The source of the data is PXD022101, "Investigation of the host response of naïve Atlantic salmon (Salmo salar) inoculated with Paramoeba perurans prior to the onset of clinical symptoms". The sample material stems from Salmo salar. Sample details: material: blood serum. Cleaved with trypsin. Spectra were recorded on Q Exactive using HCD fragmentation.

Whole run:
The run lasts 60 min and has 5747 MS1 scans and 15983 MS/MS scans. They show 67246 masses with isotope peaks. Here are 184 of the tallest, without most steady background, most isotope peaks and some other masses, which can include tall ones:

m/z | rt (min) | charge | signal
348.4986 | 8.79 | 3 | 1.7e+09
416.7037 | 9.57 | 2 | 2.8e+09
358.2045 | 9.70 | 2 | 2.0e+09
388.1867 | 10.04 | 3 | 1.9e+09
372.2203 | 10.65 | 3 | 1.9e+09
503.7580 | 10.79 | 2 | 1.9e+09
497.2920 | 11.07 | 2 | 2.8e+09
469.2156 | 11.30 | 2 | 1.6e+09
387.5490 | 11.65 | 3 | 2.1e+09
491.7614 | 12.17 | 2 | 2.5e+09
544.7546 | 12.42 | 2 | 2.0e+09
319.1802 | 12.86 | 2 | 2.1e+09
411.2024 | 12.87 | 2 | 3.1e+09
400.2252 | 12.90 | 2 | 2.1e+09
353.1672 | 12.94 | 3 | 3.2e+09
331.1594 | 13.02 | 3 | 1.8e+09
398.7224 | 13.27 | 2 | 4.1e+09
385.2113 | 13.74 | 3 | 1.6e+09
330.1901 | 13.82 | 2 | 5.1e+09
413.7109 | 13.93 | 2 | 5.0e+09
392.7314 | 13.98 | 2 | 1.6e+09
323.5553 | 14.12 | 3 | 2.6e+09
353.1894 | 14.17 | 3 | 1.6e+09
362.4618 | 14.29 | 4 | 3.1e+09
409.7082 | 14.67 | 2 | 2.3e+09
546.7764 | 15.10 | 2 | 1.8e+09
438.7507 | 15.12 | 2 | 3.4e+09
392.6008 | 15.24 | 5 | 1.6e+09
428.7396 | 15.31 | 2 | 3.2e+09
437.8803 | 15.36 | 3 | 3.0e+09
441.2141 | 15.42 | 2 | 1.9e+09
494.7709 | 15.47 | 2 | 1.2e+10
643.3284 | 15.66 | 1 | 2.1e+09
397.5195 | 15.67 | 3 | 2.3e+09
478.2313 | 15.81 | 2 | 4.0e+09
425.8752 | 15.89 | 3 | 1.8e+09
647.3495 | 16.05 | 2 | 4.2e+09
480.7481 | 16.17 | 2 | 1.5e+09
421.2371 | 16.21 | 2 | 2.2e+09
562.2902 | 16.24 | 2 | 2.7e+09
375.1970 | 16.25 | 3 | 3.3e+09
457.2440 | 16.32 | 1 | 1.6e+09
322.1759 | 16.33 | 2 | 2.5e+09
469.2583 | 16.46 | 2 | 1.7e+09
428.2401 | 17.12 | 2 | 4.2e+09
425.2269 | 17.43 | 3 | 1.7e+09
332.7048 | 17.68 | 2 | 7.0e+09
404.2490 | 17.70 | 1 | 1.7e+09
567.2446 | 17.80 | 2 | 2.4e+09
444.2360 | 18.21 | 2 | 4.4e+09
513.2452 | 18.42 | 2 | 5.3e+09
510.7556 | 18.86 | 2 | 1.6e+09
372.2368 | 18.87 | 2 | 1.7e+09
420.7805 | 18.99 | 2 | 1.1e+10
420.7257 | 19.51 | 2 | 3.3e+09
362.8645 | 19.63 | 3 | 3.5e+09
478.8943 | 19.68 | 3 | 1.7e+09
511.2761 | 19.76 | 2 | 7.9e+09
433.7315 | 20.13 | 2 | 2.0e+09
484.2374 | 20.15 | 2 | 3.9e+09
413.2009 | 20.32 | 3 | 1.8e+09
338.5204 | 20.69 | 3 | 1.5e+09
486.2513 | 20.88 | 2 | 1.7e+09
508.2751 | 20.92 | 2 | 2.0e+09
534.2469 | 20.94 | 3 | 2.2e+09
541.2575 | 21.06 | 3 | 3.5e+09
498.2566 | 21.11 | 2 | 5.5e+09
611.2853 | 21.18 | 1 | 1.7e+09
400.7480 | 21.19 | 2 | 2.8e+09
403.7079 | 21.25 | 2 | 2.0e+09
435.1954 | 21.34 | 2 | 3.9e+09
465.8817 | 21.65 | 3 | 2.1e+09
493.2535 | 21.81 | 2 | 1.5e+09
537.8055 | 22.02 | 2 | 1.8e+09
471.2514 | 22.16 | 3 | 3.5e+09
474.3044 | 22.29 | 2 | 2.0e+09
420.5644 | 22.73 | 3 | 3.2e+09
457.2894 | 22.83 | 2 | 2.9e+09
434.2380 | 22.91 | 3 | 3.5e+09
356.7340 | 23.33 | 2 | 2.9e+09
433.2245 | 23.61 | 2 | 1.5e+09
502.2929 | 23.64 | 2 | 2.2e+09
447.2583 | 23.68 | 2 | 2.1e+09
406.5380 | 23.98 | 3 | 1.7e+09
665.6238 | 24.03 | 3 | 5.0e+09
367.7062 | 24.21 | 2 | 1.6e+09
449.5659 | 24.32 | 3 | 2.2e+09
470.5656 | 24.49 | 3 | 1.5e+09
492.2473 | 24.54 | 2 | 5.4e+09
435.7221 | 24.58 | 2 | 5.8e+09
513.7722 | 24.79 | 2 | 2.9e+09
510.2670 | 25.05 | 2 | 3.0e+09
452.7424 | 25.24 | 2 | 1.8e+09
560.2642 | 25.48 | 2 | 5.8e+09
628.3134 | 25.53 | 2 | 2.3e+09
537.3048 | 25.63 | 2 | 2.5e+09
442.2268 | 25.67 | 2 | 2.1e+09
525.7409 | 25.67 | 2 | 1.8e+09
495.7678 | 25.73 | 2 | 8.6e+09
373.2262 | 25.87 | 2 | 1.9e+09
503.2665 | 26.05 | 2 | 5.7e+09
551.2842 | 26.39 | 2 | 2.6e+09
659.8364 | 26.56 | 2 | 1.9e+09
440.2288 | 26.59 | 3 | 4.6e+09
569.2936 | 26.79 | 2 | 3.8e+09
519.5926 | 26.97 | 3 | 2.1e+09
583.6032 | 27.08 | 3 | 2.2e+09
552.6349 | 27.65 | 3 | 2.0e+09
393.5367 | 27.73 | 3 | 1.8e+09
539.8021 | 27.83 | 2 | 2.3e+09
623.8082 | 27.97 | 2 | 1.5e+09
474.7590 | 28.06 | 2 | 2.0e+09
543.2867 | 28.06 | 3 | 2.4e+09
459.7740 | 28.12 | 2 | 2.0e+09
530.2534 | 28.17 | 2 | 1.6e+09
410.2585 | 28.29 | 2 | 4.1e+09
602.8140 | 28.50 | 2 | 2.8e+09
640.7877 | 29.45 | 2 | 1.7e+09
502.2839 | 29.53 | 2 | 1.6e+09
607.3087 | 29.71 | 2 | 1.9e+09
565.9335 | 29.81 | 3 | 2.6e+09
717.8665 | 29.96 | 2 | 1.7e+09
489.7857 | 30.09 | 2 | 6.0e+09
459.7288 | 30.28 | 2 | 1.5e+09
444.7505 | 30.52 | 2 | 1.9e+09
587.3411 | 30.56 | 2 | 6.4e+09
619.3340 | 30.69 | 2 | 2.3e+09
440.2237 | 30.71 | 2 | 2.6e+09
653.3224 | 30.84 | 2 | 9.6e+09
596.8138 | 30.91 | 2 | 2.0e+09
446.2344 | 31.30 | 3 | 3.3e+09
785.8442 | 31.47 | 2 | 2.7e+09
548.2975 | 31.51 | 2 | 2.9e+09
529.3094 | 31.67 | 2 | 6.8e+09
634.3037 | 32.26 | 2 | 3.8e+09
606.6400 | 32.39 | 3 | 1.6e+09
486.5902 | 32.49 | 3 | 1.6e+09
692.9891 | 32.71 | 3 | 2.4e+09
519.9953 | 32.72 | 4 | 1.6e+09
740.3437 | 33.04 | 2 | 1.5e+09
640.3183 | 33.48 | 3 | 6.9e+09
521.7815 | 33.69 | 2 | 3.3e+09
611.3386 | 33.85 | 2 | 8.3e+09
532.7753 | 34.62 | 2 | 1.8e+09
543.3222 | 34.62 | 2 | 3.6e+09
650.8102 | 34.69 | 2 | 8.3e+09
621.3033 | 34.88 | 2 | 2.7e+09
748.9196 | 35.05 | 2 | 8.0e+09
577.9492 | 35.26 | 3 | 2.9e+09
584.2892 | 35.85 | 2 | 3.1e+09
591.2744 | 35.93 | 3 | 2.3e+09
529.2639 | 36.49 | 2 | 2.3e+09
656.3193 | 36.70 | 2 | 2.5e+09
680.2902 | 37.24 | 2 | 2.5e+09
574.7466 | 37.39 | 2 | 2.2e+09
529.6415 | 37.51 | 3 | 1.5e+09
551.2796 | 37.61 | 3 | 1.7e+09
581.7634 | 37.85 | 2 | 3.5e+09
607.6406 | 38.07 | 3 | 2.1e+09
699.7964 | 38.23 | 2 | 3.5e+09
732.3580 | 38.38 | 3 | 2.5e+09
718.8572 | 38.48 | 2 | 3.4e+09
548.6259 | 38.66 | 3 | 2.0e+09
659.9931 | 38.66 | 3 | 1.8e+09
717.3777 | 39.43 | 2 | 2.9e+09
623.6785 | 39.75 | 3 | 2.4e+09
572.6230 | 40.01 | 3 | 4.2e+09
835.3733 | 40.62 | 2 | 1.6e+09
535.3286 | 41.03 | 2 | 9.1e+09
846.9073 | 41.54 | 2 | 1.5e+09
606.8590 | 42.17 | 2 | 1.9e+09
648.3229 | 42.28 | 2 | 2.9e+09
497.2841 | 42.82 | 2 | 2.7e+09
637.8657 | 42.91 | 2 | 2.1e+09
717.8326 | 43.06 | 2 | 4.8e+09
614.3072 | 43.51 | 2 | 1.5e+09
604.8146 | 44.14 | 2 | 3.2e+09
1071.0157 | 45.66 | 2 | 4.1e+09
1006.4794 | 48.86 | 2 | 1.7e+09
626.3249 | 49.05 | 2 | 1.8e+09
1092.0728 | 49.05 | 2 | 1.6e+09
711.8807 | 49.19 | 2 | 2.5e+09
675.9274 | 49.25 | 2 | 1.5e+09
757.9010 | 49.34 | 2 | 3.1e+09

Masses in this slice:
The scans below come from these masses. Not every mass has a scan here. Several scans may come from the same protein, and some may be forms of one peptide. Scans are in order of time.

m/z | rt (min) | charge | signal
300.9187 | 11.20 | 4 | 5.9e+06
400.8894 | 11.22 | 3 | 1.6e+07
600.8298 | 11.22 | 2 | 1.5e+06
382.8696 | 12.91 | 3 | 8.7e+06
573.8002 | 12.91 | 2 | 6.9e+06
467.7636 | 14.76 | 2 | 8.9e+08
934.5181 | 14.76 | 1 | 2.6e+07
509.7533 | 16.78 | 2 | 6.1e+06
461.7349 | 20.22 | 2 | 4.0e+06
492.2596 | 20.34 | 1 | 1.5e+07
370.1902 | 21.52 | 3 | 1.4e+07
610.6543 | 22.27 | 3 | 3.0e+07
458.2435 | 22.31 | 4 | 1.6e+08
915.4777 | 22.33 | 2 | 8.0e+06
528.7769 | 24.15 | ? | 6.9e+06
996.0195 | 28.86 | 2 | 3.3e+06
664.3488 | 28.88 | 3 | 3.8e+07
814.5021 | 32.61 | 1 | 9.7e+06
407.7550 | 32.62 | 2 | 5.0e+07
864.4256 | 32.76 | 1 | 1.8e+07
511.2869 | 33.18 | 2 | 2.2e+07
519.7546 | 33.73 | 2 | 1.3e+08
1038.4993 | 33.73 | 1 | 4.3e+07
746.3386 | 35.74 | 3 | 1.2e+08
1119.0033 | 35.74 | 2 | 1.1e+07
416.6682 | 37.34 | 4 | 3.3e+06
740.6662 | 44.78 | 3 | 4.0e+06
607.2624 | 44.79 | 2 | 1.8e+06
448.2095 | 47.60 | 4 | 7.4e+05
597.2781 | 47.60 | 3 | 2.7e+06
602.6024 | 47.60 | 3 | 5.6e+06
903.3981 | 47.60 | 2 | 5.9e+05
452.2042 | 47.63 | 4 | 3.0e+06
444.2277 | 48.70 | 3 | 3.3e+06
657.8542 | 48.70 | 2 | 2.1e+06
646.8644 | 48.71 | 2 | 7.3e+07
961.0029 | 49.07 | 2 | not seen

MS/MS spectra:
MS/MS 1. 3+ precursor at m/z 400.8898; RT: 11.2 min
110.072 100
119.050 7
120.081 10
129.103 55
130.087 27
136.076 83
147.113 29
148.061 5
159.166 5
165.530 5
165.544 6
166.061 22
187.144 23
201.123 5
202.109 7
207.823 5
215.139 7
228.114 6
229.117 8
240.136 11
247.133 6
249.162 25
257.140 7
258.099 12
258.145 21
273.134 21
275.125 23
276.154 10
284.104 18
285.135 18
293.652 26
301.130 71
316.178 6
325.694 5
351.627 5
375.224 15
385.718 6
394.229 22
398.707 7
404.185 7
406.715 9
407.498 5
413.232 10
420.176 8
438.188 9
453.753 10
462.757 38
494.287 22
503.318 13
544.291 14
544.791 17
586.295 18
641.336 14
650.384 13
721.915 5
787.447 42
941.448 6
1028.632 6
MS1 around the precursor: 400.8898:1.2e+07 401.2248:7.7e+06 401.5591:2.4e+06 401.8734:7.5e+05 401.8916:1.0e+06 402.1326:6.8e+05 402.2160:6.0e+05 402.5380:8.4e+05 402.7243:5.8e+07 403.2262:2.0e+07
Annotated peaks: y1 at 147.113, y2 at 276.154, y3 at 375.224, y4 at 503.318, y5 at 650.384, y5++ at 325.694, y6 at 787.447, y6++ at 394.229, y7++ at 462.757, y8++ at 544.291, y1-H2O at 129.103, y1-NH3 at 130.087, y2-H2O at 258.145, y6-NH3++ at 385.718, y7-H2O++ at 453.753, a2 at 249.162, int(VE-CO) at 201.123, int(VE) at 229.117, int(HH-CO) at 247.133, int(HF-CO) at 257.140, int(YH-CO) at 273.134, int(HH) at 275.125, int(HF) at 285.135, int(YH) at 301.130, int(HFK) at 413.232, int(YHH) at 438.188, H immonium at 110.072, F immonium at 120.081, Y immonium at 136.076, y8++ M+1 at 544.791
Peptide candidates:
1. IYHHFKVEK (99%)
Protein: Alpha-2-macroglobulin (LOC106580921, A0A1S3NRT6)

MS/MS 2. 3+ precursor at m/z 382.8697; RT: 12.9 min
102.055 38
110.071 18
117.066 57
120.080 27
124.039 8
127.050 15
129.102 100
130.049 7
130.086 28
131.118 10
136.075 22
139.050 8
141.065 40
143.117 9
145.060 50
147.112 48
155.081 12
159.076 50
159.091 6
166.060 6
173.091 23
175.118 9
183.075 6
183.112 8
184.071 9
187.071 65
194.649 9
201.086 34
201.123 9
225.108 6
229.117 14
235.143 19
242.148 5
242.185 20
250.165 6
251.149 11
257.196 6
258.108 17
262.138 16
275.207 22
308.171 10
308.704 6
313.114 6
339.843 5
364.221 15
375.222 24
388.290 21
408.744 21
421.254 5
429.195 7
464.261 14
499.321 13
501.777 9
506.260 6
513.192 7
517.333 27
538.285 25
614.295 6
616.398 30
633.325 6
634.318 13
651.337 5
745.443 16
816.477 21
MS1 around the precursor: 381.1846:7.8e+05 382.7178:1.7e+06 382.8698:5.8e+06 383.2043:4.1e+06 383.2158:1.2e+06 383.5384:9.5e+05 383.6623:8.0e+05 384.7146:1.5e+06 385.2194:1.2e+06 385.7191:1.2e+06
Annotated peaks: y1 at 147.112, y2 at 275.207, y3 at 388.290, y3++ at 194.649, y4 at 517.333, y5 at 616.398, y5++ at 308.704, y6 at 745.443, y7 at 816.477, y7++ at 408.744, y9++ at 501.777, b2 at 145.060, y1-H2O at 129.102, y1-NH3 at 130.086, y2-H2O at 257.196, y4-H2O at 499.321, y4-H2O++ at 250.165, y6-H2O++ at 364.221, y8-H2O++ at 464.261, b2-H2O at 127.050, b3-H2O at 184.071, b4-H2O at 313.114, b6-H2O at 513.192, a2 at 117.066, int(GEA) at 258.108, int(EAEV) at 429.195, E immonium at 102.055
Peptide candidates:
1. GSGEAEVELKK (99%)
Protein: Pyruvate kinase (pk, B5DGU1)

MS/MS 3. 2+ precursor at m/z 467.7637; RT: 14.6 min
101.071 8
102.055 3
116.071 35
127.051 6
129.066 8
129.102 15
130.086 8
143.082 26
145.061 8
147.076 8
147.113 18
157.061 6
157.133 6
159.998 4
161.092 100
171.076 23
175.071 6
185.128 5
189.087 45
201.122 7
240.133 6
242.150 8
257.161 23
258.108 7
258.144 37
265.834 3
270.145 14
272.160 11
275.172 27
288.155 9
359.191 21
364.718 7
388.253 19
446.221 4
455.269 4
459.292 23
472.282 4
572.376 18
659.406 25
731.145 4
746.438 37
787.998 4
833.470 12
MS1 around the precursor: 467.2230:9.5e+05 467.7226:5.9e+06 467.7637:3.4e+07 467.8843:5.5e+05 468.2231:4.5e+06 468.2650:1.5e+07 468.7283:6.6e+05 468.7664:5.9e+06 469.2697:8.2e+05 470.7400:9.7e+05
Annotated peaks: y1 at 147.113, y2 at 275.172, y3 at 388.253, y4 at 459.292, y5 at 572.376, y6 at 659.406, y7 at 746.438, y8 at 833.470, b2 at 189.087, y1-H2O at 129.102, y1-NH3 at 130.086, y2-H2O at 257.161, y2-NH3 at 258.144, y7-H2O++ at 364.718, b2-H2O at 171.076, b3-H2O at 258.108, a2 at 161.092, int(SS-CO) at 147.076, int(SS-H2O) at 157.061, int(LA-CO) at 157.133, int(SS) at 175.071, int(LA) at 185.128, int(SL) at 201.122, int(IQ) at 242.150, int(SSL-H2O) at 270.145, int(SLA) at 272.160, int(SSL) at 288.155, int(SSLA) at 359.191, Q immonium at 101.071
Peptide candidates:
1. TSSSLAIQK (99%)
Protein: Alpha-2-macroglobulin (LOC106580921, A0A1S3NRT6)

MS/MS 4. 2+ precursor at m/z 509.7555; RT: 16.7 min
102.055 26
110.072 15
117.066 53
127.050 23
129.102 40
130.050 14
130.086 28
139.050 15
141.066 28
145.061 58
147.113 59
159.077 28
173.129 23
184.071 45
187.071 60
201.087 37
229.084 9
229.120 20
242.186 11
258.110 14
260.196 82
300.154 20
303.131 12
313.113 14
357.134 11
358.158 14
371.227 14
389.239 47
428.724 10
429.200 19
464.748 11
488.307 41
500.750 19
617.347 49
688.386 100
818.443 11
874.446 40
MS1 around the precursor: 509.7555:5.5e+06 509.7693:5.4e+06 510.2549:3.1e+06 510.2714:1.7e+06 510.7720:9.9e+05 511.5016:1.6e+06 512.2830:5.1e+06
Against scan 2, this peptide measures about 128.09 Da lighter. Recurring here: scan 2's b2 and y1. Shifted by that mass: scan 2's y3 to 260.196 (y2 here), y4 to 389.239 (y3 here), y5 to 488.307 (y4 here), y6 to 617.347 (y5 here), y7 to 688.386 (y6 here).
Annotated peaks: y1 at 147.113, y2 at 260.196, y3 at 389.239, y4 at 488.307, y5 at 617.347, y6 at 688.386, y8 at 874.446, b2 at 145.061, y1-H2O at 129.102, y1-NH3 at 130.086, y2-H2O at 242.186, y3-H2O at 371.227, y8-H2O++ at 428.724, b2-H2O at 127.050, b3-H2O at 184.071, b4-H2O at 313.113, a2 at 117.066, parent-H2O++ at 500.750, int(GE-CO) at 159.077, int(GE) at 187.071, int(EA) at 201.087, int(EV) at 229.120, int(GEA) at 258.110, int(AEV) at 300.154, int(EVE) at 358.158, int(EAEV) at 429.200, E immonium at 102.055
Peptide candidates:
1. GSGEAEVELK (99%)
Protein: Pyruvate kinase (pk, B5DGU1)

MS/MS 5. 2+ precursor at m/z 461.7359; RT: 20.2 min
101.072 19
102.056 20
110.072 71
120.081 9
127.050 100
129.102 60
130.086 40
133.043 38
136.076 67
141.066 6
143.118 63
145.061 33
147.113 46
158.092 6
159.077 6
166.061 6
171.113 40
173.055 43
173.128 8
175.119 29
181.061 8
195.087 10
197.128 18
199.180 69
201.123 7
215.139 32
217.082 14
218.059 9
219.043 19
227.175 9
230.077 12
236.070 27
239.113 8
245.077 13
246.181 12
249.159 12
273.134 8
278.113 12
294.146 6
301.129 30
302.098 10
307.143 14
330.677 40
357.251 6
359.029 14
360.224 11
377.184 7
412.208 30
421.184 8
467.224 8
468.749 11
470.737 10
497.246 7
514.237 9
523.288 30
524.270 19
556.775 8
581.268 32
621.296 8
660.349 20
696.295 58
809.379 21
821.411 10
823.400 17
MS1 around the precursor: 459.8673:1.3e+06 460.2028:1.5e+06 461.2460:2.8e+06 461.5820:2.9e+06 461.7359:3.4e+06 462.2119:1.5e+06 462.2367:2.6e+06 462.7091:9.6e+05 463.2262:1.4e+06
Annotated peaks: y1 at 175.119, y3 at 467.224, y4 at 581.268, y5 at 696.295, y6 at 809.379, b2 at 227.175, y1-NH3 at 158.092, a2 at 199.180, E immonium at 102.056, Y immonium at 136.076
Peptide candidates:
1. LLDNYER (99%)
Protein: Uridylate-specific endoribonuclease (LOC106583236, A0A1S3P4Y9)

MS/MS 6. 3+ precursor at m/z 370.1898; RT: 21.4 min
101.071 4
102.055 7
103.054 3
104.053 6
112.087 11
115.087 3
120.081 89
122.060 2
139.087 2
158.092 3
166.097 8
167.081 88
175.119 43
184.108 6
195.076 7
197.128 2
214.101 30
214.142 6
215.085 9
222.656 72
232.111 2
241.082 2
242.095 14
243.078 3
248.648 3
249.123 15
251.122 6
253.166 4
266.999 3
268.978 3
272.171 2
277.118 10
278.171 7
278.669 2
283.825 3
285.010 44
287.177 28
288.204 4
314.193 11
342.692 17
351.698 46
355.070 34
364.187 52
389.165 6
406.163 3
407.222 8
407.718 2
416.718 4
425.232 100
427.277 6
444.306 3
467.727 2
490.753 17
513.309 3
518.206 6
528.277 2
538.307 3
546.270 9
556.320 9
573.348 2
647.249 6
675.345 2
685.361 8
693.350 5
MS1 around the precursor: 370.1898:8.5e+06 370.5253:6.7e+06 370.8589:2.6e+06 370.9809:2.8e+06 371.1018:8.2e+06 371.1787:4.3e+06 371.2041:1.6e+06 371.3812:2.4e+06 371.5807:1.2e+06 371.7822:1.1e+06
Annotated peaks: y1 at 175.119, y3 at 444.306, y3++ at 222.656, y4 at 573.348, y4++ at 287.177, y5++ at 351.698, y6++ at 425.232, y6+++ at 283.825, y7++ at 490.753, b7++ at 467.727, y1-NH3 at 158.092, y2-NH3 at 314.193, y3-NH3 at 427.277, y3-NH3++ at 214.142, y4-NH3 at 556.320, y4-H2O++ at 278.171, y5-NH3 at 685.361, y5-H2O++ at 342.692, y6-NH3++ at 416.718, b2-H2O at 242.095, b2-NH3 at 243.078, b3-H2O at 389.165, b4-H2O at 518.206, b5-H2O at 647.249, a1 at 101.071, a2 at 232.111, parent-H2O+++ at 364.187, int(FE-CO) at 249.123, int(FE) at 277.118, int(FEE) at 406.163, int(EEIR) at 528.277, E immonium at 102.055, M immonium at 104.053, R-NH3 immonium at 112.087, F immonium at 120.081
Peptide candidates:
1. QMFEEIRR (99%)
Protein: Pyruvate kinase (pk, B5DGU1)

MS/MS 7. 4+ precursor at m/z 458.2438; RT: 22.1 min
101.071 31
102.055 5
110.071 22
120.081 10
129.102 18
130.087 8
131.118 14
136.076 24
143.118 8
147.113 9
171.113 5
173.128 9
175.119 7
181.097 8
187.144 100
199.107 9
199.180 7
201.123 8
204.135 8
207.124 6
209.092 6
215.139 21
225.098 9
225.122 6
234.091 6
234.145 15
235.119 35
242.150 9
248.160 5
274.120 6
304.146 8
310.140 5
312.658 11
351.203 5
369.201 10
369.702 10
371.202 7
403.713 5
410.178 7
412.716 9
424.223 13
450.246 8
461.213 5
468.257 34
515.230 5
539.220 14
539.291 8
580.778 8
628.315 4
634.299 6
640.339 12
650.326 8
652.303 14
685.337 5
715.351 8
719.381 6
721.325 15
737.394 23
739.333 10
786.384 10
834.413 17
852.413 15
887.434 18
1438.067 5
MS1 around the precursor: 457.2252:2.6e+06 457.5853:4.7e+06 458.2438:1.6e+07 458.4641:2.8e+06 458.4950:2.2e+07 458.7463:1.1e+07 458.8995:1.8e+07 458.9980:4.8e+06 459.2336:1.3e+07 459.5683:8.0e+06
Annotated peaks: y1 at 147.113, y2 at 234.145, y3 at 371.202, y4 at 468.257, y5 at 539.291, y6 at 640.339, y7 at 737.394, y7++ at 369.201, b4 at 410.178, b5 at 539.220, b6 at 652.303, b7 at 739.333, b8 at 852.413, y1-H2O at 129.102, y1-NH3 at 130.087, y4-H2O at 450.246, y7-H2O at 719.381, y8-H2O++ at 424.223, b6-H2O at 634.299, b7-H2O at 721.325, b8-H2O at 834.413, Q immonium at 101.071, E immonium at 102.055, H immonium at 110.071
Peptide candidates:
1. SGQHELSLIQPTAPHSK (99%)
Protein: Alpha-2-macroglobulin (LOC106580921, A0A1S3NRT6)

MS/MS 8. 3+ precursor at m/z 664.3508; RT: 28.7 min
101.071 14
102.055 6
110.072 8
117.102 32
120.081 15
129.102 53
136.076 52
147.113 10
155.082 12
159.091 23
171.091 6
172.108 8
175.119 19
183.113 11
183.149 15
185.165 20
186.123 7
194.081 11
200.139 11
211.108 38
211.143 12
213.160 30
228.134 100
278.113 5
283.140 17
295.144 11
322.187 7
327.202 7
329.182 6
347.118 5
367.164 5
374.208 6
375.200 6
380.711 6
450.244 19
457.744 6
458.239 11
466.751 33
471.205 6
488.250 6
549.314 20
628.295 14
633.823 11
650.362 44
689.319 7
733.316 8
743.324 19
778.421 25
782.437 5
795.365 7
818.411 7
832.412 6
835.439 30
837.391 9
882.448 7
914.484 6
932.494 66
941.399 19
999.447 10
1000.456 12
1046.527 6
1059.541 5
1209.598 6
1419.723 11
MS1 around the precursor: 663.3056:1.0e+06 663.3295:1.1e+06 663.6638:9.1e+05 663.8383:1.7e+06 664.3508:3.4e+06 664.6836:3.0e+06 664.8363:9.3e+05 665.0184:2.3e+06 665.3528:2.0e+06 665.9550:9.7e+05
Annotated peaks: y1 at 175.119, y2 at 322.187, y3 at 450.244, y4 at 549.314, y5 at 650.362, y6 at 778.421, y7 at 835.439, y8 at 932.494, y8++ at 466.751, y9 at 1046.527, y10 at 1209.598, y12 at 1419.723, y15++ at 882.448, b2 at 228.134, b3 at 329.182, b7 at 782.437, b9 at 1059.541, y6-H2O++ at 380.711, y7-NH3 at 818.411, y8-H2O at 914.484, y8-H2O++ at 457.744, y8-NH3++ at 458.239, b2-NH3 at 211.108, a2 at 200.139, int(PG) at 155.082, int(PI-CO) at 183.149, int(PI) at 211.143, int(YN) at 278.113, int(PGQ) at 283.140, int(PIY) at 374.208, int(VQF) at 375.200, int(PIYN) at 488.250, Q immonium at 101.071, F immonium at 120.081, Y immonium at 136.076
Peptide candidates:
1. VQTDKPIYNPGQTVQFR (99%)
Protein: Alpha-2-macroglobulin (LOC106580921, A0A1S3NRT6)

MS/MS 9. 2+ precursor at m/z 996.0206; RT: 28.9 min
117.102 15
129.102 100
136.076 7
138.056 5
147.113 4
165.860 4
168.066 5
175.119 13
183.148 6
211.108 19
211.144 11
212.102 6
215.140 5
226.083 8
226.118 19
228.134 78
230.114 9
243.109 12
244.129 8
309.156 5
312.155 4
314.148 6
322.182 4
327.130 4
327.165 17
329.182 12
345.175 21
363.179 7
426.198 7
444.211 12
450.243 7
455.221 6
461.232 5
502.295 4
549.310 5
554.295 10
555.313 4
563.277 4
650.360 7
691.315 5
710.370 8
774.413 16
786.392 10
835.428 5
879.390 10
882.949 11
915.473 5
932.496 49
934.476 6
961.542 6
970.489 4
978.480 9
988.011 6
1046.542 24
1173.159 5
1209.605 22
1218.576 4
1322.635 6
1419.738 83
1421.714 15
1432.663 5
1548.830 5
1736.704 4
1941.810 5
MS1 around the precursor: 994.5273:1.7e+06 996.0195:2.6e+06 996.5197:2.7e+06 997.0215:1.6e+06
The same neutral mass as scan 8, at another charge and at about the same time. Recurring here: scan 8's y3, y4, y5, y7, y8, y9, y10 and y12.
Annotated peaks: y1 at 175.119, y2 at 322.182, y3 at 450.243, y4 at 549.310, y5 at 650.360, y7 at 835.428, y8 at 932.496, y9 at 1046.542, y10 at 1209.605, y12 at 1419.738, y12++ at 710.370, y13++ at 774.413, b2 at 228.134, b3 at 329.182, b4 at 444.211, y8-NH3 at 915.473, b2-NH3 at 211.108, b3-NH3 at 312.155, b4-H2O at 426.198, b5-H2O at 554.295, int(PI-CO) at 183.148, int(PI) at 211.144, int(NP) at 212.102, int(QT) at 230.114, int(DK) at 244.129, int(TDK-H2O) at 327.165, int(TDK) at 345.175, Y immonium at 136.076
Peptide candidates:
1. VQTDKPIYNPGQTVQFR (99%)
Protein: Alpha-2-macroglobulin (LOC106580921, A0A1S3NRT6)

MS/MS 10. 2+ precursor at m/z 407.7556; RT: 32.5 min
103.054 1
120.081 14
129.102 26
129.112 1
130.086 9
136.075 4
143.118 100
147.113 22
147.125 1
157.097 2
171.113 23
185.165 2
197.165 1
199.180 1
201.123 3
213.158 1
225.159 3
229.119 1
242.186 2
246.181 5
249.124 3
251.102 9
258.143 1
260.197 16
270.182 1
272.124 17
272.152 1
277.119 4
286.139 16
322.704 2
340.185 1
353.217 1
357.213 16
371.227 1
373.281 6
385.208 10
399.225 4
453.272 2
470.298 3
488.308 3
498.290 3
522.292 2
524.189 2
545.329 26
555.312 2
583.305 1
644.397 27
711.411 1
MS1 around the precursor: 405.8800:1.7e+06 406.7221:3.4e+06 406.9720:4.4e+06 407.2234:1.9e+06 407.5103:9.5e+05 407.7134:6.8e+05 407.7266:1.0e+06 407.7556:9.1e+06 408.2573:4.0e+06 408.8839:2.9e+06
Annotated peaks: y1 at 147.113, y2 at 260.197, y3 at 373.281, y4 at 488.308, y5 at 545.329, y6 at 644.397, y6++ at 322.704, b2 at 171.113, b3 at 270.182, b6 at 555.312, y1-H2O at 129.102, y1-NH3 at 130.086, y4-H2O at 470.298, a2 at 143.118, a3 at 242.186, int(VG) at 157.097, int(LV-CO) at 185.165, int(DI-CO) at 201.123, int(LV) at 213.158, int(DI) at 229.119, int(VGD) at 272.124, int(GDI) at 286.139, int(LVGD) at 385.208, int(GDII) at 399.225
Peptide candidates:
1. GLVGDIIK (99%)
Protein: Nucleoside diphosphate kinase (NDKA, B5XCJ8)

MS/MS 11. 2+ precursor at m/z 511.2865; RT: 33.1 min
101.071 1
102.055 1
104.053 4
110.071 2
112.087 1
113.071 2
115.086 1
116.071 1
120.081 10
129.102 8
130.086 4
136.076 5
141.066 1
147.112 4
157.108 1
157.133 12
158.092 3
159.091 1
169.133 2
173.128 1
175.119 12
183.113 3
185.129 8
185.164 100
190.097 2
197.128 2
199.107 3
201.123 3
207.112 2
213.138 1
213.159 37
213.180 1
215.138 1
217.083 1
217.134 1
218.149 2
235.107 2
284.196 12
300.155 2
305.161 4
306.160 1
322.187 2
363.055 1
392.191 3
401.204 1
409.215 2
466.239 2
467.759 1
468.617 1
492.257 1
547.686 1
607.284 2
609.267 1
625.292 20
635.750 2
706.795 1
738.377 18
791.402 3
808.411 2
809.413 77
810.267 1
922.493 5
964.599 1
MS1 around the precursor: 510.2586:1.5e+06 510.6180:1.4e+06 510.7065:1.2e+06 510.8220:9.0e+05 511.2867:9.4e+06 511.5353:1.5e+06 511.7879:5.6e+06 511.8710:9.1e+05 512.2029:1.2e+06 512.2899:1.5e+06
Annotated peaks: y1 at 175.119, y2 at 322.187, y3 at 409.215, y5 at 625.292, y6 at 738.377, y7 at 809.413, y8 at 922.493, b2 at 213.159, b3 at 284.196, y1-H2O at 157.108, y1-NH3 at 158.092, y2-NH3 at 305.161, y3-NH3 at 392.191, y4-H2O at 492.257, y5-H2O at 607.284, y7-H2O at 791.402, a2 at 185.164, int(IA-CO) at 157.133, int(IA) at 185.129, int(SF-CO) at 207.112, int(DT) at 217.083, int(SF) at 235.107, int(ALD) at 300.155, int(ALDT) at 401.204, R-NH3 immonium at 112.087, F immonium at 120.081
Peptide candidates:
1. VIALDTSFR (99%)
Protein: Alpha-2-macroglobulin (LOC106580921, A0A1S3NRT6)

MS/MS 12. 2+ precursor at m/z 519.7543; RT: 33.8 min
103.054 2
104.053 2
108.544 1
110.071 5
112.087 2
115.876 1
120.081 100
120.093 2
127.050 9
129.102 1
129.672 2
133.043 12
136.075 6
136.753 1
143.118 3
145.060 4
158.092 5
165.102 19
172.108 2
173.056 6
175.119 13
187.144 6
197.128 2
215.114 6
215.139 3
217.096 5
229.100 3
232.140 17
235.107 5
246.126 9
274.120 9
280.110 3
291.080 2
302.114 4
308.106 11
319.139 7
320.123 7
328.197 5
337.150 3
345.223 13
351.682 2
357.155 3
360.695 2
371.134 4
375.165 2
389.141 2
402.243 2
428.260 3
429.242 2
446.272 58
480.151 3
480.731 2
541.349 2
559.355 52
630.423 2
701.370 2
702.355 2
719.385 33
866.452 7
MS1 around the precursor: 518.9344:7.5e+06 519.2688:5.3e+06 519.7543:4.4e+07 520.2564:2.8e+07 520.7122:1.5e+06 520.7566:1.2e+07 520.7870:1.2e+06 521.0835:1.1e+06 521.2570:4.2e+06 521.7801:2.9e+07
Annotated peaks: y1 at 175.119, y2 at 232.140, y3 at 345.223, y4 at 446.272, y5 at 559.355, y6 at 719.385, y7 at 866.452, b2 at 173.056, b3 at 320.123, b4 at 480.151, y1-NH3 at 158.092, y2-NH3 at 215.114, y3-NH3 at 328.197, y4-H2O at 428.260, y4-NH3 at 429.242, y5-H2O at 541.349, y6-H2O at 701.370, y6-NH3 at 702.355, y6-NH3++ at 351.682, b3-H2O at 302.114, a2 at 145.060, int(IT-CO) at 187.144, int(IT-H2O) at 197.128, int(IT) at 215.139, int(C[Carbamidomethyl]I-CO) at 246.126, int(C[Carbamidomethyl]I) at 274.120, int(FC[Carbamidomethyl]-CO) at 280.110, int(FC[Carbamidomethyl]) at 308.106, R-NH3 immonium at 112.087, F immonium at 120.081, C(cam) immonium at 133.043
Peptide candidates:
1. GDFC[Carbamidomethyl]ITLGR (99%)
Protein: Nucleoside diphosphate kinase (NDKA, B5XCJ8)

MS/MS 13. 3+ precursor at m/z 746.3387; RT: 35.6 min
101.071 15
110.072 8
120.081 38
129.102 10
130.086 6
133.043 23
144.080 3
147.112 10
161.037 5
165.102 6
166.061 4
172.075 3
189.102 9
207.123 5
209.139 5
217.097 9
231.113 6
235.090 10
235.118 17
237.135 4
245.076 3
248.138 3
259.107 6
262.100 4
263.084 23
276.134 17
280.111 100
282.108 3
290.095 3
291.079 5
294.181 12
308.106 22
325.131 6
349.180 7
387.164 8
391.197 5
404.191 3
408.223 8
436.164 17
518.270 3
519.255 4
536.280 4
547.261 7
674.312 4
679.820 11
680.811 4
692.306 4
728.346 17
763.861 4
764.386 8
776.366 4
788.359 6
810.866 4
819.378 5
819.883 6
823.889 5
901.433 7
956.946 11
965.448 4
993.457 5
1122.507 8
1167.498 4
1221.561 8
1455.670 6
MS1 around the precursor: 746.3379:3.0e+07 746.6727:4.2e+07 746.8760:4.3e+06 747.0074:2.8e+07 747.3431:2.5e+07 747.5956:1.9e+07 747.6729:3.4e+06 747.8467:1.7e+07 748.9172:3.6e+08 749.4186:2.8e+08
Annotated peaks: y1 at 147.112, y2 at 294.181, y3 at 408.223, y4 at 536.280, y6 at 764.386, y8 at 993.457, y9 at 1122.507, y10 at 1221.561, y11++ at 679.820, y12 at 1455.670, y12++ at 728.346, y13++ at 763.861, y15++ at 901.433, y16++ at 965.448, b2 at 308.106, b3 at 436.164, y1-H2O at 129.102, y1-NH3 at 130.086, y3-NH3 at 391.197, y4-H2O at 518.270, y4-NH3 at 519.255, y14-NH3++ at 819.378, y16-NH3++ at 956.946, b2-H2O at 290.095, a1 at 133.043, a2 at 280.111, int(PH-CO) at 207.123, int(HV-CO) at 209.139, int(PH) at 235.118, int(HV) at 237.135, int(DE) at 245.076, int(FQ-CO) at 248.138, int(FQ) at 276.134, int(QFQ) at 404.191, Q immonium at 101.071, H immonium at 110.072, F immonium at 120.081, y14-NH3++ M+1 at 819.883
Peptide candidates:
1. C[Carbamidomethyl]FQFQAPHVENDEVQNFK (99%)
Protein: Alpha-2-macroglobulin (LOC106580921, A0A1S3NRT6)

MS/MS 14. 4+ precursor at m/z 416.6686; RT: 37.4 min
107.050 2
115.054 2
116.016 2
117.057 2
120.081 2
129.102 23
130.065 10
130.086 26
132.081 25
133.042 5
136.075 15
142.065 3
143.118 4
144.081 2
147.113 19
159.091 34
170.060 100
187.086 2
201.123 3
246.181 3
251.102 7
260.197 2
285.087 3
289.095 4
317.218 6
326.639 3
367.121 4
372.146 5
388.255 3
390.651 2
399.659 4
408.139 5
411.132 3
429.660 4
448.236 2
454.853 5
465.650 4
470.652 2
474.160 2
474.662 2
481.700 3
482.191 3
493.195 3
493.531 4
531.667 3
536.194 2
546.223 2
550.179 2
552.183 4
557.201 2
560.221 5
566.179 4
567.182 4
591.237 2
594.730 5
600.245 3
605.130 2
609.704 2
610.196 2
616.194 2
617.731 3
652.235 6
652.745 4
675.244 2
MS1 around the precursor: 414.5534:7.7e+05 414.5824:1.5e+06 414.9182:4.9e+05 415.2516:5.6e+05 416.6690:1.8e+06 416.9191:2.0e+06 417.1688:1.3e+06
Annotated peaks: none made
Peptide candidates: not identified

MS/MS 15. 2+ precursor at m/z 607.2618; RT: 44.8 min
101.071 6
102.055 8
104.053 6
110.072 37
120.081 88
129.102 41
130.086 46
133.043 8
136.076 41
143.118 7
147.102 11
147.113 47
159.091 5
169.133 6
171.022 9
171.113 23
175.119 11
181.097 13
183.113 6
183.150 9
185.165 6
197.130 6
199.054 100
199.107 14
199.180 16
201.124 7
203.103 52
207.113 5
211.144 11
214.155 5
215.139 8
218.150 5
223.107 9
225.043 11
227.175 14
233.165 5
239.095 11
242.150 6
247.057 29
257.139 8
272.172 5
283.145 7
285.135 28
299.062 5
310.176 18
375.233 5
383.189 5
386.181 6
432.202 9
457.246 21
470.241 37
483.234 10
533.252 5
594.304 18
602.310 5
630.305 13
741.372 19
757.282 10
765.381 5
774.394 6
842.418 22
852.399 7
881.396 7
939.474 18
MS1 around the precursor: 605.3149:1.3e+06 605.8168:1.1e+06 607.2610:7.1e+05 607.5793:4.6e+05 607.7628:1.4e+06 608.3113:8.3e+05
Annotated peaks: y1 at 147.113, y2 at 310.176, y3 at 457.246, y4 at 594.304, y5 at 741.372, y6 at 842.418, y7 at 939.474, y7++ at 470.241, b6 at 757.282, y1-H2O at 129.102, y1-NH3 at 130.086, a2 at 247.057, int(PT-CO) at 171.113, int(PT-H2O) at 181.097, int(PT) at 199.107, int(FH-CO) at 257.139, int(FH) at 285.135, int(TFH) at 386.181, int(FHF) at 432.202, int(PTFH) at 483.234, int(TFHF) at 533.252, int(PTFHF) at 630.305, M immonium at 104.053, H immonium at 110.072, F immonium at 120.081, Y immonium at 136.076
Peptide candidates:
1. C[Pyro-carbamidomethyl]MPTFHFYK (75%)
Protein: Thioredoxin (THIO, B9EPZ9), if the peptide is right

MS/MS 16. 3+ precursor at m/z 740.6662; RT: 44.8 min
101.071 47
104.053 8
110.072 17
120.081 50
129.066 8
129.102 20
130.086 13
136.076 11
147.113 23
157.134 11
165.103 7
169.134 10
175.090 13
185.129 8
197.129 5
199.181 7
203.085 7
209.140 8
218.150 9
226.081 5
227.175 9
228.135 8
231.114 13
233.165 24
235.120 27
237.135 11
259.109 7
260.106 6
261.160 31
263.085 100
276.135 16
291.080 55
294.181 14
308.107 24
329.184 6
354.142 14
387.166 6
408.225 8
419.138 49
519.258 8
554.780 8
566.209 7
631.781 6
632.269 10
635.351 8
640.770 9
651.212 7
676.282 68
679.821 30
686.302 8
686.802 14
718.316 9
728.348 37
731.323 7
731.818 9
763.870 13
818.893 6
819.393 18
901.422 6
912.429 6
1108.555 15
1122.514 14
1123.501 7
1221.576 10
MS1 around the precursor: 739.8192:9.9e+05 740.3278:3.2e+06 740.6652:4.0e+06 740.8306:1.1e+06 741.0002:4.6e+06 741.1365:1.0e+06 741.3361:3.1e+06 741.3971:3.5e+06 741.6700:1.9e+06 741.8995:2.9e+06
Relative to scan 13, the neutral mass is about 17.02 Da lighter. The peaks in common include scan 13's y2, y3, y9, y10, y11++, y12++, y13++ and y15++. Moved by the same mass: scan 13's b3 to 419.138.
Annotated peaks: y1 at 147.113, y2 at 294.181, y3 at 408.225, y5 at 635.351, y9 at 1122.514, y10 at 1221.576, y11++ at 679.821, y12++ at 728.348, y13++ at 763.870, y15++ at 901.422, b2 at 291.080, b3 at 419.138, b4 at 566.209, y1-H2O at 129.102, y1-NH3 at 130.086, y4-NH3 at 519.258, y14-H2O++ at 818.893, a2 at 263.085, int(HV-CO) at 209.140, int(VQ) at 228.135, int(PH) at 235.120, int(HV) at 237.135, int(FQ) at 276.135, Q immonium at 101.071, H immonium at 110.072, F immonium at 120.081
Peptide candidates:
1. C[Pyro-carbamidomethyl]FQFQAPHVENDEVQNFK (75%)
Protein: Alpha-2-macroglobulin (LOC106580921, A0A1S3NRT6), if the peptide is right

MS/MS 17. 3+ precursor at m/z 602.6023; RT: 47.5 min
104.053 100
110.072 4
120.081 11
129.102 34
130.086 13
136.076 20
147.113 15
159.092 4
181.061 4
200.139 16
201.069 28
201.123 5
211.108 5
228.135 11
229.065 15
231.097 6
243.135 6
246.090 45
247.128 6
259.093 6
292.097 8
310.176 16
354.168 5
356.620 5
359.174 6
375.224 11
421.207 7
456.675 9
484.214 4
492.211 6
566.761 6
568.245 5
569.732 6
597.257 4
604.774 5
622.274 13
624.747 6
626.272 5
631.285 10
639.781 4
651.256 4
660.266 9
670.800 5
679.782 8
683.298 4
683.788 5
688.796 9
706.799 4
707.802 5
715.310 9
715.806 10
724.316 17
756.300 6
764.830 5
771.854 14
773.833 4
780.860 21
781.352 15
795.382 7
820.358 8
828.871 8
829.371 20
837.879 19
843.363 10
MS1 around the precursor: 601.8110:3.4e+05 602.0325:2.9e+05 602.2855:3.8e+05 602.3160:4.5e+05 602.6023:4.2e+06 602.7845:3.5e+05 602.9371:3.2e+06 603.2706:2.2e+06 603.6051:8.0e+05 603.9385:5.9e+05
Annotated peaks: y1 at 147.113, y2 at 310.176, y6 at 795.382, y10++ at 631.285, y11++ at 688.796, y12++ at 724.316, y13++ at 780.860, y14++ at 837.879, b2 at 246.090, b3 at 359.174, y1-H2O at 129.102, y1-NH3 at 130.086, y3-H2O at 421.207, y3-H2O++ at 211.108, y10-H2O++ at 622.274, y12-H2O++ at 715.310, y12-NH3++ at 715.806, y13-H2O++ at 771.854, y14-H2O++ at 828.871, y14-NH3++ at 829.371, b2-NH3 at 229.065, int(NL-CO) at 200.139, int(IS) at 201.123, int(NL) at 228.135, int(EE-CO) at 231.097, int(EE) at 259.093, M immonium at 104.053, Y immonium at 136.076
Peptide candidates:
1. MNLADEISVVQEEYK with a calcium ion in place of two protons (+37.947 Da); the site is not settled (90%)
Protein: Alpha-2-macroglobulin (LOC106580921, A0A1S3NRT6)

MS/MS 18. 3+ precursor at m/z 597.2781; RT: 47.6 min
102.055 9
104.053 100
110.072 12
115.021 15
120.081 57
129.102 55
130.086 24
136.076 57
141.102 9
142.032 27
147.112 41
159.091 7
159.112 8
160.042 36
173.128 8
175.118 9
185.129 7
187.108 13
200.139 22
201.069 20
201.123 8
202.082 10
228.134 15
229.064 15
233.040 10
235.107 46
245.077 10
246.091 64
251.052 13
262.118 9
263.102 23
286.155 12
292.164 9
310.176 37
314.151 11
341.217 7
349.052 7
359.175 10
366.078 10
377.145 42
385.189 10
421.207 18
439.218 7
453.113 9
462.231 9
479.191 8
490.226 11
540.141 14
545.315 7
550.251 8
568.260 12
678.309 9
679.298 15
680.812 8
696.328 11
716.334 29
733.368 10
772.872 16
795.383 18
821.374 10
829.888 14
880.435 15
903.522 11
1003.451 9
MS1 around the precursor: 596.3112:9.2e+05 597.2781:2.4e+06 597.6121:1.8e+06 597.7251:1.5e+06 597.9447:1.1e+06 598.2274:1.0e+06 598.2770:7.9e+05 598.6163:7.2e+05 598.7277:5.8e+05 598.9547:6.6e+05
Against scan 17, this peptide measures about 15.97 Da lighter. Shared peaks include scan 17's b2, b3, y1, y2 and y6. Shifted by that mass, divided by the ion's charge: scan 17's y11++ to 680.812, y12++ to 716.334, y13++ to 772.872, y14++ to 829.888.
Annotated peaks: y1 at 147.112, y2 at 310.176, y3 at 439.218, y4 at 568.260, y5 at 696.328, y6 at 795.383, y11++ at 680.812, y12++ at 716.334, y13++ at 772.872, y14++ at 829.888, b2 at 246.091, b3 at 359.175, y1-H2O at 129.102, y1-NH3 at 130.086, y2-H2O at 292.164, y3-H2O at 421.207, y4-H2O at 550.251, y5-H2O at 678.309, y5-NH3 at 679.298, y14-NH3++ at 821.374, b2-NH3 at 229.064, int(SV-CO) at 159.112, int(IS-CO) at 173.128, int(LA) at 185.129, int(SV) at 187.108, int(NL-CO) at 200.139, int(IS) at 201.123, int(NL) at 228.134, E immonium at 102.055, M immonium at 104.053, Y immonium at 136.076
Peptide candidates:
1. MNLADEISVVQEEYK and a sodium ion in place of a proton (+21.982 Da), position not fixed by the fragments (90%)
Protein: Alpha-2-macroglobulin (LOC106580921, A0A1S3NRT6)

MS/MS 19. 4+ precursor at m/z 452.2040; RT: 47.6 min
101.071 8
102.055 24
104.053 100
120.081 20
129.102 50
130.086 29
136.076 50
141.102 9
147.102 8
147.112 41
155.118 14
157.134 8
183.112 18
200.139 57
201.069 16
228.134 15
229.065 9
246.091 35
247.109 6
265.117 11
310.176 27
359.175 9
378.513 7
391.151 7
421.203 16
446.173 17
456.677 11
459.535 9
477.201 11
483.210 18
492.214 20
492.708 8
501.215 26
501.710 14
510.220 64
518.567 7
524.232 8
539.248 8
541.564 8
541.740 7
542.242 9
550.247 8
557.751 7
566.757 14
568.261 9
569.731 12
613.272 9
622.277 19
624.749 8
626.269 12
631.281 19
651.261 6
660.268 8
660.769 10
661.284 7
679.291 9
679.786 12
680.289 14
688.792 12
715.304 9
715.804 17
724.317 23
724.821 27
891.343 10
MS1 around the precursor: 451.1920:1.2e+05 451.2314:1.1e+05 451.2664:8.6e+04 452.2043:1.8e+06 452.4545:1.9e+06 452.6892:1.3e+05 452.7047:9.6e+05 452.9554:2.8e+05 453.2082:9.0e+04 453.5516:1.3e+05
Same neutral mass and time as scan 17, whose b2, b3, y2, y10++, y11++ and y12++ recur. So it is probably the same peptide, although on its own this scan gives no match.
Annotated peaks: none made
Peptide candidates: unassigned

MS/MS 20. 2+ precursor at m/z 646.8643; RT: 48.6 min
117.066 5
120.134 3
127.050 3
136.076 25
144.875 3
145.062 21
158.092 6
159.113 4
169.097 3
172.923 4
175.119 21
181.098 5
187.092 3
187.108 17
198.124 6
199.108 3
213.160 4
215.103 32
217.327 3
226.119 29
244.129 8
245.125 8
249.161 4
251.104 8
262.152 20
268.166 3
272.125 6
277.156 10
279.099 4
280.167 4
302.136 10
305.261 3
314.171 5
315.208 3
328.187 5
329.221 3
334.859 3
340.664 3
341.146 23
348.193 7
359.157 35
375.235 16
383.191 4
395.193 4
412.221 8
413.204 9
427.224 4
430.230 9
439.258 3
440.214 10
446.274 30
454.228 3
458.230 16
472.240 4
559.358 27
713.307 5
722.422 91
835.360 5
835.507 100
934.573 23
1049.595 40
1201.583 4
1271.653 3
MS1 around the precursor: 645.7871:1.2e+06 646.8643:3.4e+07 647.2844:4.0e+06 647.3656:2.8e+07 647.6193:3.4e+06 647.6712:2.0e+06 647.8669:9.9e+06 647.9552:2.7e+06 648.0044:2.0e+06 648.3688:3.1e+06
Annotated peaks: y1 at 175.119, y2 at 262.152, y3 at 375.235, y4 at 446.274, y5 at 559.358, y6 at 722.422, y7 at 835.507, y8 at 934.573, y9 at 1049.595, b2 at 145.062, b3 at 244.129, b4 at 359.157, b5 at 458.230, y1-NH3 at 158.092, y2-NH3 at 245.125, b2-H2O at 127.050, b3-H2O at 226.119, b4-H2O at 341.146, b5-H2O at 440.214, a2 at 117.066, a5 at 430.230, int(SV-CO) at 159.113, int(SV-H2O) at 169.097, int(SV) at 187.108, int(VL) at 213.160, int(VD) at 215.103, int(LY-CO) at 249.161, int(LY) at 277.156, int(SVD) at 302.136, int(VDV) at 314.171, int(DVL) at 328.187, int(YLA) at 348.193, Y immonium at 136.076
Peptide candidates:
1. GSVDVLYLALSR (50%)
2. GSVDVIYLALSR (50%)
The sequence fits with Ile and with Leu.
Protein: Alpha-2-macroglobulin (LOC106580921, A0A1S3NRT6)

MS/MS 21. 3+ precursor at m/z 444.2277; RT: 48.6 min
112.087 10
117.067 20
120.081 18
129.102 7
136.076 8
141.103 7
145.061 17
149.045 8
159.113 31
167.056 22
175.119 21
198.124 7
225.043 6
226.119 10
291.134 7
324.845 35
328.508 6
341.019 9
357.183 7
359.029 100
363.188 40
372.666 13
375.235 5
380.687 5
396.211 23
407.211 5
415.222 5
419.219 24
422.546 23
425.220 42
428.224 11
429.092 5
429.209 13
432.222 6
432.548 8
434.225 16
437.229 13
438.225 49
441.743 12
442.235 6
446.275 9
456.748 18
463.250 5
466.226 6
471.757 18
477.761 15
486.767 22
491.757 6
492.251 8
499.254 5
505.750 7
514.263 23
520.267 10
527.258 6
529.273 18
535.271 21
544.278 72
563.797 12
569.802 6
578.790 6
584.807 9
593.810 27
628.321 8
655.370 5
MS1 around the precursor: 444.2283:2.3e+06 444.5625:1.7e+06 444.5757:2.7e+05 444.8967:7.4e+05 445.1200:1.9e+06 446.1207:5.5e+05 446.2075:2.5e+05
Annotated peaks: none made
Peptide candidates: no peptide assigned

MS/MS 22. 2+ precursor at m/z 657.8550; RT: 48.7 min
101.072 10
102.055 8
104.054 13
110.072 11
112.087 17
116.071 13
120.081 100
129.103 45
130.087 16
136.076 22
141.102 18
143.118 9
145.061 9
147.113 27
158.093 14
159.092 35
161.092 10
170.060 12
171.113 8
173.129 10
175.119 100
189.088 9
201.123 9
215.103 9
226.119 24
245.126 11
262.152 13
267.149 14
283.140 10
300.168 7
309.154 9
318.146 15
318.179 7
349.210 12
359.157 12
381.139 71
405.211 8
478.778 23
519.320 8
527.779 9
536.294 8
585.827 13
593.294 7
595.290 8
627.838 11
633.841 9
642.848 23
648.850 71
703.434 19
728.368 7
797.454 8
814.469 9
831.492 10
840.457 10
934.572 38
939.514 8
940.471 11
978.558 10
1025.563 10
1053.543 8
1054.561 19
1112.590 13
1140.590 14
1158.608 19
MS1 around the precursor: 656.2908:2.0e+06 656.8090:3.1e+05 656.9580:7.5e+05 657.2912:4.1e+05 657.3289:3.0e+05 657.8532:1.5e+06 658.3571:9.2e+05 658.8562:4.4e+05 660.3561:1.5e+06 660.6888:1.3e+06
Annotated peaks: y1 at 175.119, y2 at 262.152, y8 at 934.572, y9++ at 536.294, y10++ at 585.827, b2 at 145.061, b4 at 381.139, b6 at 593.294, b9 at 940.471, b11 at 1140.590, y1-NH3 at 158.093, y2-NH3 at 245.126, y9-NH3 at 1054.561, y9-NH3++ at 527.779, b3-H2O at 226.119, a11 at 1112.590, parent-H2O++ at 648.850, int(LS-CO) at 173.129, int(LS) at 201.123, R-NH3 immonium at 112.087, Y immonium at 136.076
Peptide candidates:
1. GSVDVLYLALSR plus a sodium ion in place of a proton (+21.982 Da), site not determined (45%)
2. GSVDVIYLALSR + a sodium ion in place of a proton (+21.982 Da) (site open) (45%)
The sequence fits with Ile and with Leu.
Protein: Alpha-2-macroglobulin (LOC106580921, A0A1S3NRT6)

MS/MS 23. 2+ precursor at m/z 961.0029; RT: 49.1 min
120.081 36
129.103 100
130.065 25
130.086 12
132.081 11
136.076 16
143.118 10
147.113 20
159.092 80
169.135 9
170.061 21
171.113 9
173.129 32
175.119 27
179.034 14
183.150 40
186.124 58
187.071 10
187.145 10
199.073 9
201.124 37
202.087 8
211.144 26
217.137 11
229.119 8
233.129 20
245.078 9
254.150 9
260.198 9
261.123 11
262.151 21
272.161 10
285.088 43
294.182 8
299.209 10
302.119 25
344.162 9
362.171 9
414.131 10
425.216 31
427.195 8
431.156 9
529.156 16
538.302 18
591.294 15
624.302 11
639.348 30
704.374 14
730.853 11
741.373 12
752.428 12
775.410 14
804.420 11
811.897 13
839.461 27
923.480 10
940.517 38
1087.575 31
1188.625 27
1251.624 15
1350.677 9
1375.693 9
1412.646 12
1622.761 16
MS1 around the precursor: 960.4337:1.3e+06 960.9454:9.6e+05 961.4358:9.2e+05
Annotated peaks: y1 at 147.113, y2 at 260.198, y14++ at 811.897, b2 at 171.113, b3 at 299.209, y1-H2O at 129.103, y1-NH3 at 130.086, a2 at 143.118
Peptide candidates:
1. IGKPITC[Carbamidomethyl]ATQMLESMIK (90%)
Protein: Pyruvate kinase (pk, B5DGU1)
Likely co-fragmented peptide: WDEDGETFTSLTLYSR [z=2] - y1 at 175.119, y2 at 262.151, y3 at 425.216, b3 at 431.156, y4 at 538.302, y5 at 639.348, y6 at 752.428, y7 at 839.461, y8 at 940.517, y9 at 1087.575, y10 at 1188.625

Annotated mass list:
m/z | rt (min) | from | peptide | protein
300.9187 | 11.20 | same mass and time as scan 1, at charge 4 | IYHHFKVEK | Alpha-2-macroglobulin (A0A1S3NRT6)
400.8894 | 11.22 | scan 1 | IYHHFKVEK | Alpha-2-macroglobulin (A0A1S3NRT6)
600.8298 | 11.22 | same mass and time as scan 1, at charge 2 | IYHHFKVEK | Alpha-2-macroglobulin (A0A1S3NRT6)
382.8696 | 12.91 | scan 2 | GSGEAEVELKK | Pyruvate kinase (B5DGU1)
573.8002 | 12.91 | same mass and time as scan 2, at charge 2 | GSGEAEVELKK | Pyruvate kinase (B5DGU1)
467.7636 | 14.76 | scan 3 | TSSSLAIQK | Alpha-2-macroglobulin (A0A1S3NRT6)
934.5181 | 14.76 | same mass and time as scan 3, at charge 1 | TSSSLAIQK | Alpha-2-macroglobulin (A0A1S3NRT6)
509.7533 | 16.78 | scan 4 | GSGEAEVELK | Pyruvate kinase (B5DGU1)
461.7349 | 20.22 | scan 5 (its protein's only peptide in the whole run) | LLDNYER | Uridylate-specific endoribonuclease (A0A1S3P4Y9) (rests on one peptide)
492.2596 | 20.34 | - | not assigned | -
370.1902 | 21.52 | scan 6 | QMFEEIRR | Pyruvate kinase (B5DGU1)
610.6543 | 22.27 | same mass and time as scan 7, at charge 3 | SGQHELSLIQPTAPHSK | Alpha-2-macroglobulin (A0A1S3NRT6)
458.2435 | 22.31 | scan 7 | SGQHELSLIQPTAPHSK | Alpha-2-macroglobulin (A0A1S3NRT6)
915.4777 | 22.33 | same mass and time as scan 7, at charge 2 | SGQHELSLIQPTAPHSK | Alpha-2-macroglobulin (A0A1S3NRT6)
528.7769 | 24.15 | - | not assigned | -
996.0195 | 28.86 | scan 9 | VQTDKPIYNPGQTVQFR | Alpha-2-macroglobulin (A0A1S3NRT6)
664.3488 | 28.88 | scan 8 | VQTDKPIYNPGQTVQFR | Alpha-2-macroglobulin (A0A1S3NRT6)
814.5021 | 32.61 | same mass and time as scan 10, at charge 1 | GLVGDIIK | NDKA
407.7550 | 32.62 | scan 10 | GLVGDIIK | NDKA
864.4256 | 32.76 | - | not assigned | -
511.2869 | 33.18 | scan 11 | VIALDTSFR | Alpha-2-macroglobulin (A0A1S3NRT6)
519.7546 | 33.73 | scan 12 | GDFC[Carbamidomethyl]ITLGR | NDKA
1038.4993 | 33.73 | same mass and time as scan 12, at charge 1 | GDFC[Carbamidomethyl]ITLGR | NDKA
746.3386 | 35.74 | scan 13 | C[Carbamidomethyl]FQFQAPHVENDEVQNFK | Alpha-2-macroglobulin (A0A1S3NRT6)
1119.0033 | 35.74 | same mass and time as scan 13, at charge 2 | C[Carbamidomethyl]FQFQAPHVENDEVQNFK | Alpha-2-macroglobulin (A0A1S3NRT6)
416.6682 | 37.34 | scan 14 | not assigned | -
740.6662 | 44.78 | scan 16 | C[Pyro-carbamidomethyl]FQFQAPHVENDEVQNFK (uncertain) | Alpha-2-macroglobulin (A0A1S3NRT6), if the peptide is right
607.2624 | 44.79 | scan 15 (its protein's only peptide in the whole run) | C[Pyro-carbamidomethyl]MPTFHFYK (uncertain) | THIO, if the peptide is right (rests on one peptide)
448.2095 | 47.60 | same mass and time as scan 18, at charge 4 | MNLADEISVVQEEYK with a sodium ion in place of a proton (+21.982 Da); the site is not settled | Alpha-2-macroglobulin (A0A1S3NRT6)
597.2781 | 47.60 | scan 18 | MNLADEISVVQEEYK and a sodium ion in place of a proton (+21.982 Da), position not fixed by the fragments | Alpha-2-macroglobulin (A0A1S3NRT6)
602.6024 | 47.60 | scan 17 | MNLADEISVVQEEYK with a calcium ion in place of two protons (+37.947 Da); the site is not settled | Alpha-2-macroglobulin (A0A1S3NRT6)
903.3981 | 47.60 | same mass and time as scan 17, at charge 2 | MNLADEISVVQEEYK, carrying a calcium ion in place of two protons (+37.947 Da) at an undetermined site | Alpha-2-macroglobulin (A0A1S3NRT6)
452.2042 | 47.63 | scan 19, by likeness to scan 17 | MNLADEISVVQEEYK plus a calcium ion in place of two protons (+37.947 Da), site not determined | Alpha-2-macroglobulin (A0A1S3NRT6)
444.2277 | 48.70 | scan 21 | not assigned | -
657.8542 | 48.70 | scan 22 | GSVDVLYLALSR with a sodium ion in place of a proton (+21.982 Da) (unlocalised) (I or L uncertain) | Alpha-2-macroglobulin (A0A1S3NRT6)
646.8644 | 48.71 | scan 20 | GSVDVLYLALSR (I or L uncertain) | Alpha-2-macroglobulin (A0A1S3NRT6)
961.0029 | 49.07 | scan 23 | IGKPITC[Carbamidomethyl]ATQMLESMIK | Pyruvate kinase (B5DGU1)

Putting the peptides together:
- Scans 1, 3, 7, 8, 9, 11, 13, 17, 18, 20 and 22: 8 peptides of Alpha-2-macroglobulin (LOC106580921, A0A1S3NRT6). These scans cover residues 85-102, 129-154, 212-220, 230-244, 453-478 and 505-516 of its 1461 residues. Scan 16 may belong here too.
- Scans 2, 4, 6 and 23: 4 peptides of Pyruvate kinase (pk, B5DGU1). These scans cover residues 125-135, 319-335 and 392-399 of its 530 residues.
- Scans 10 and 12: 2 peptides of Nucleoside diphosphate kinase (NDKA, B5XCJ8). These scans cover residues 19-26 and 106-114 of its 152 residues.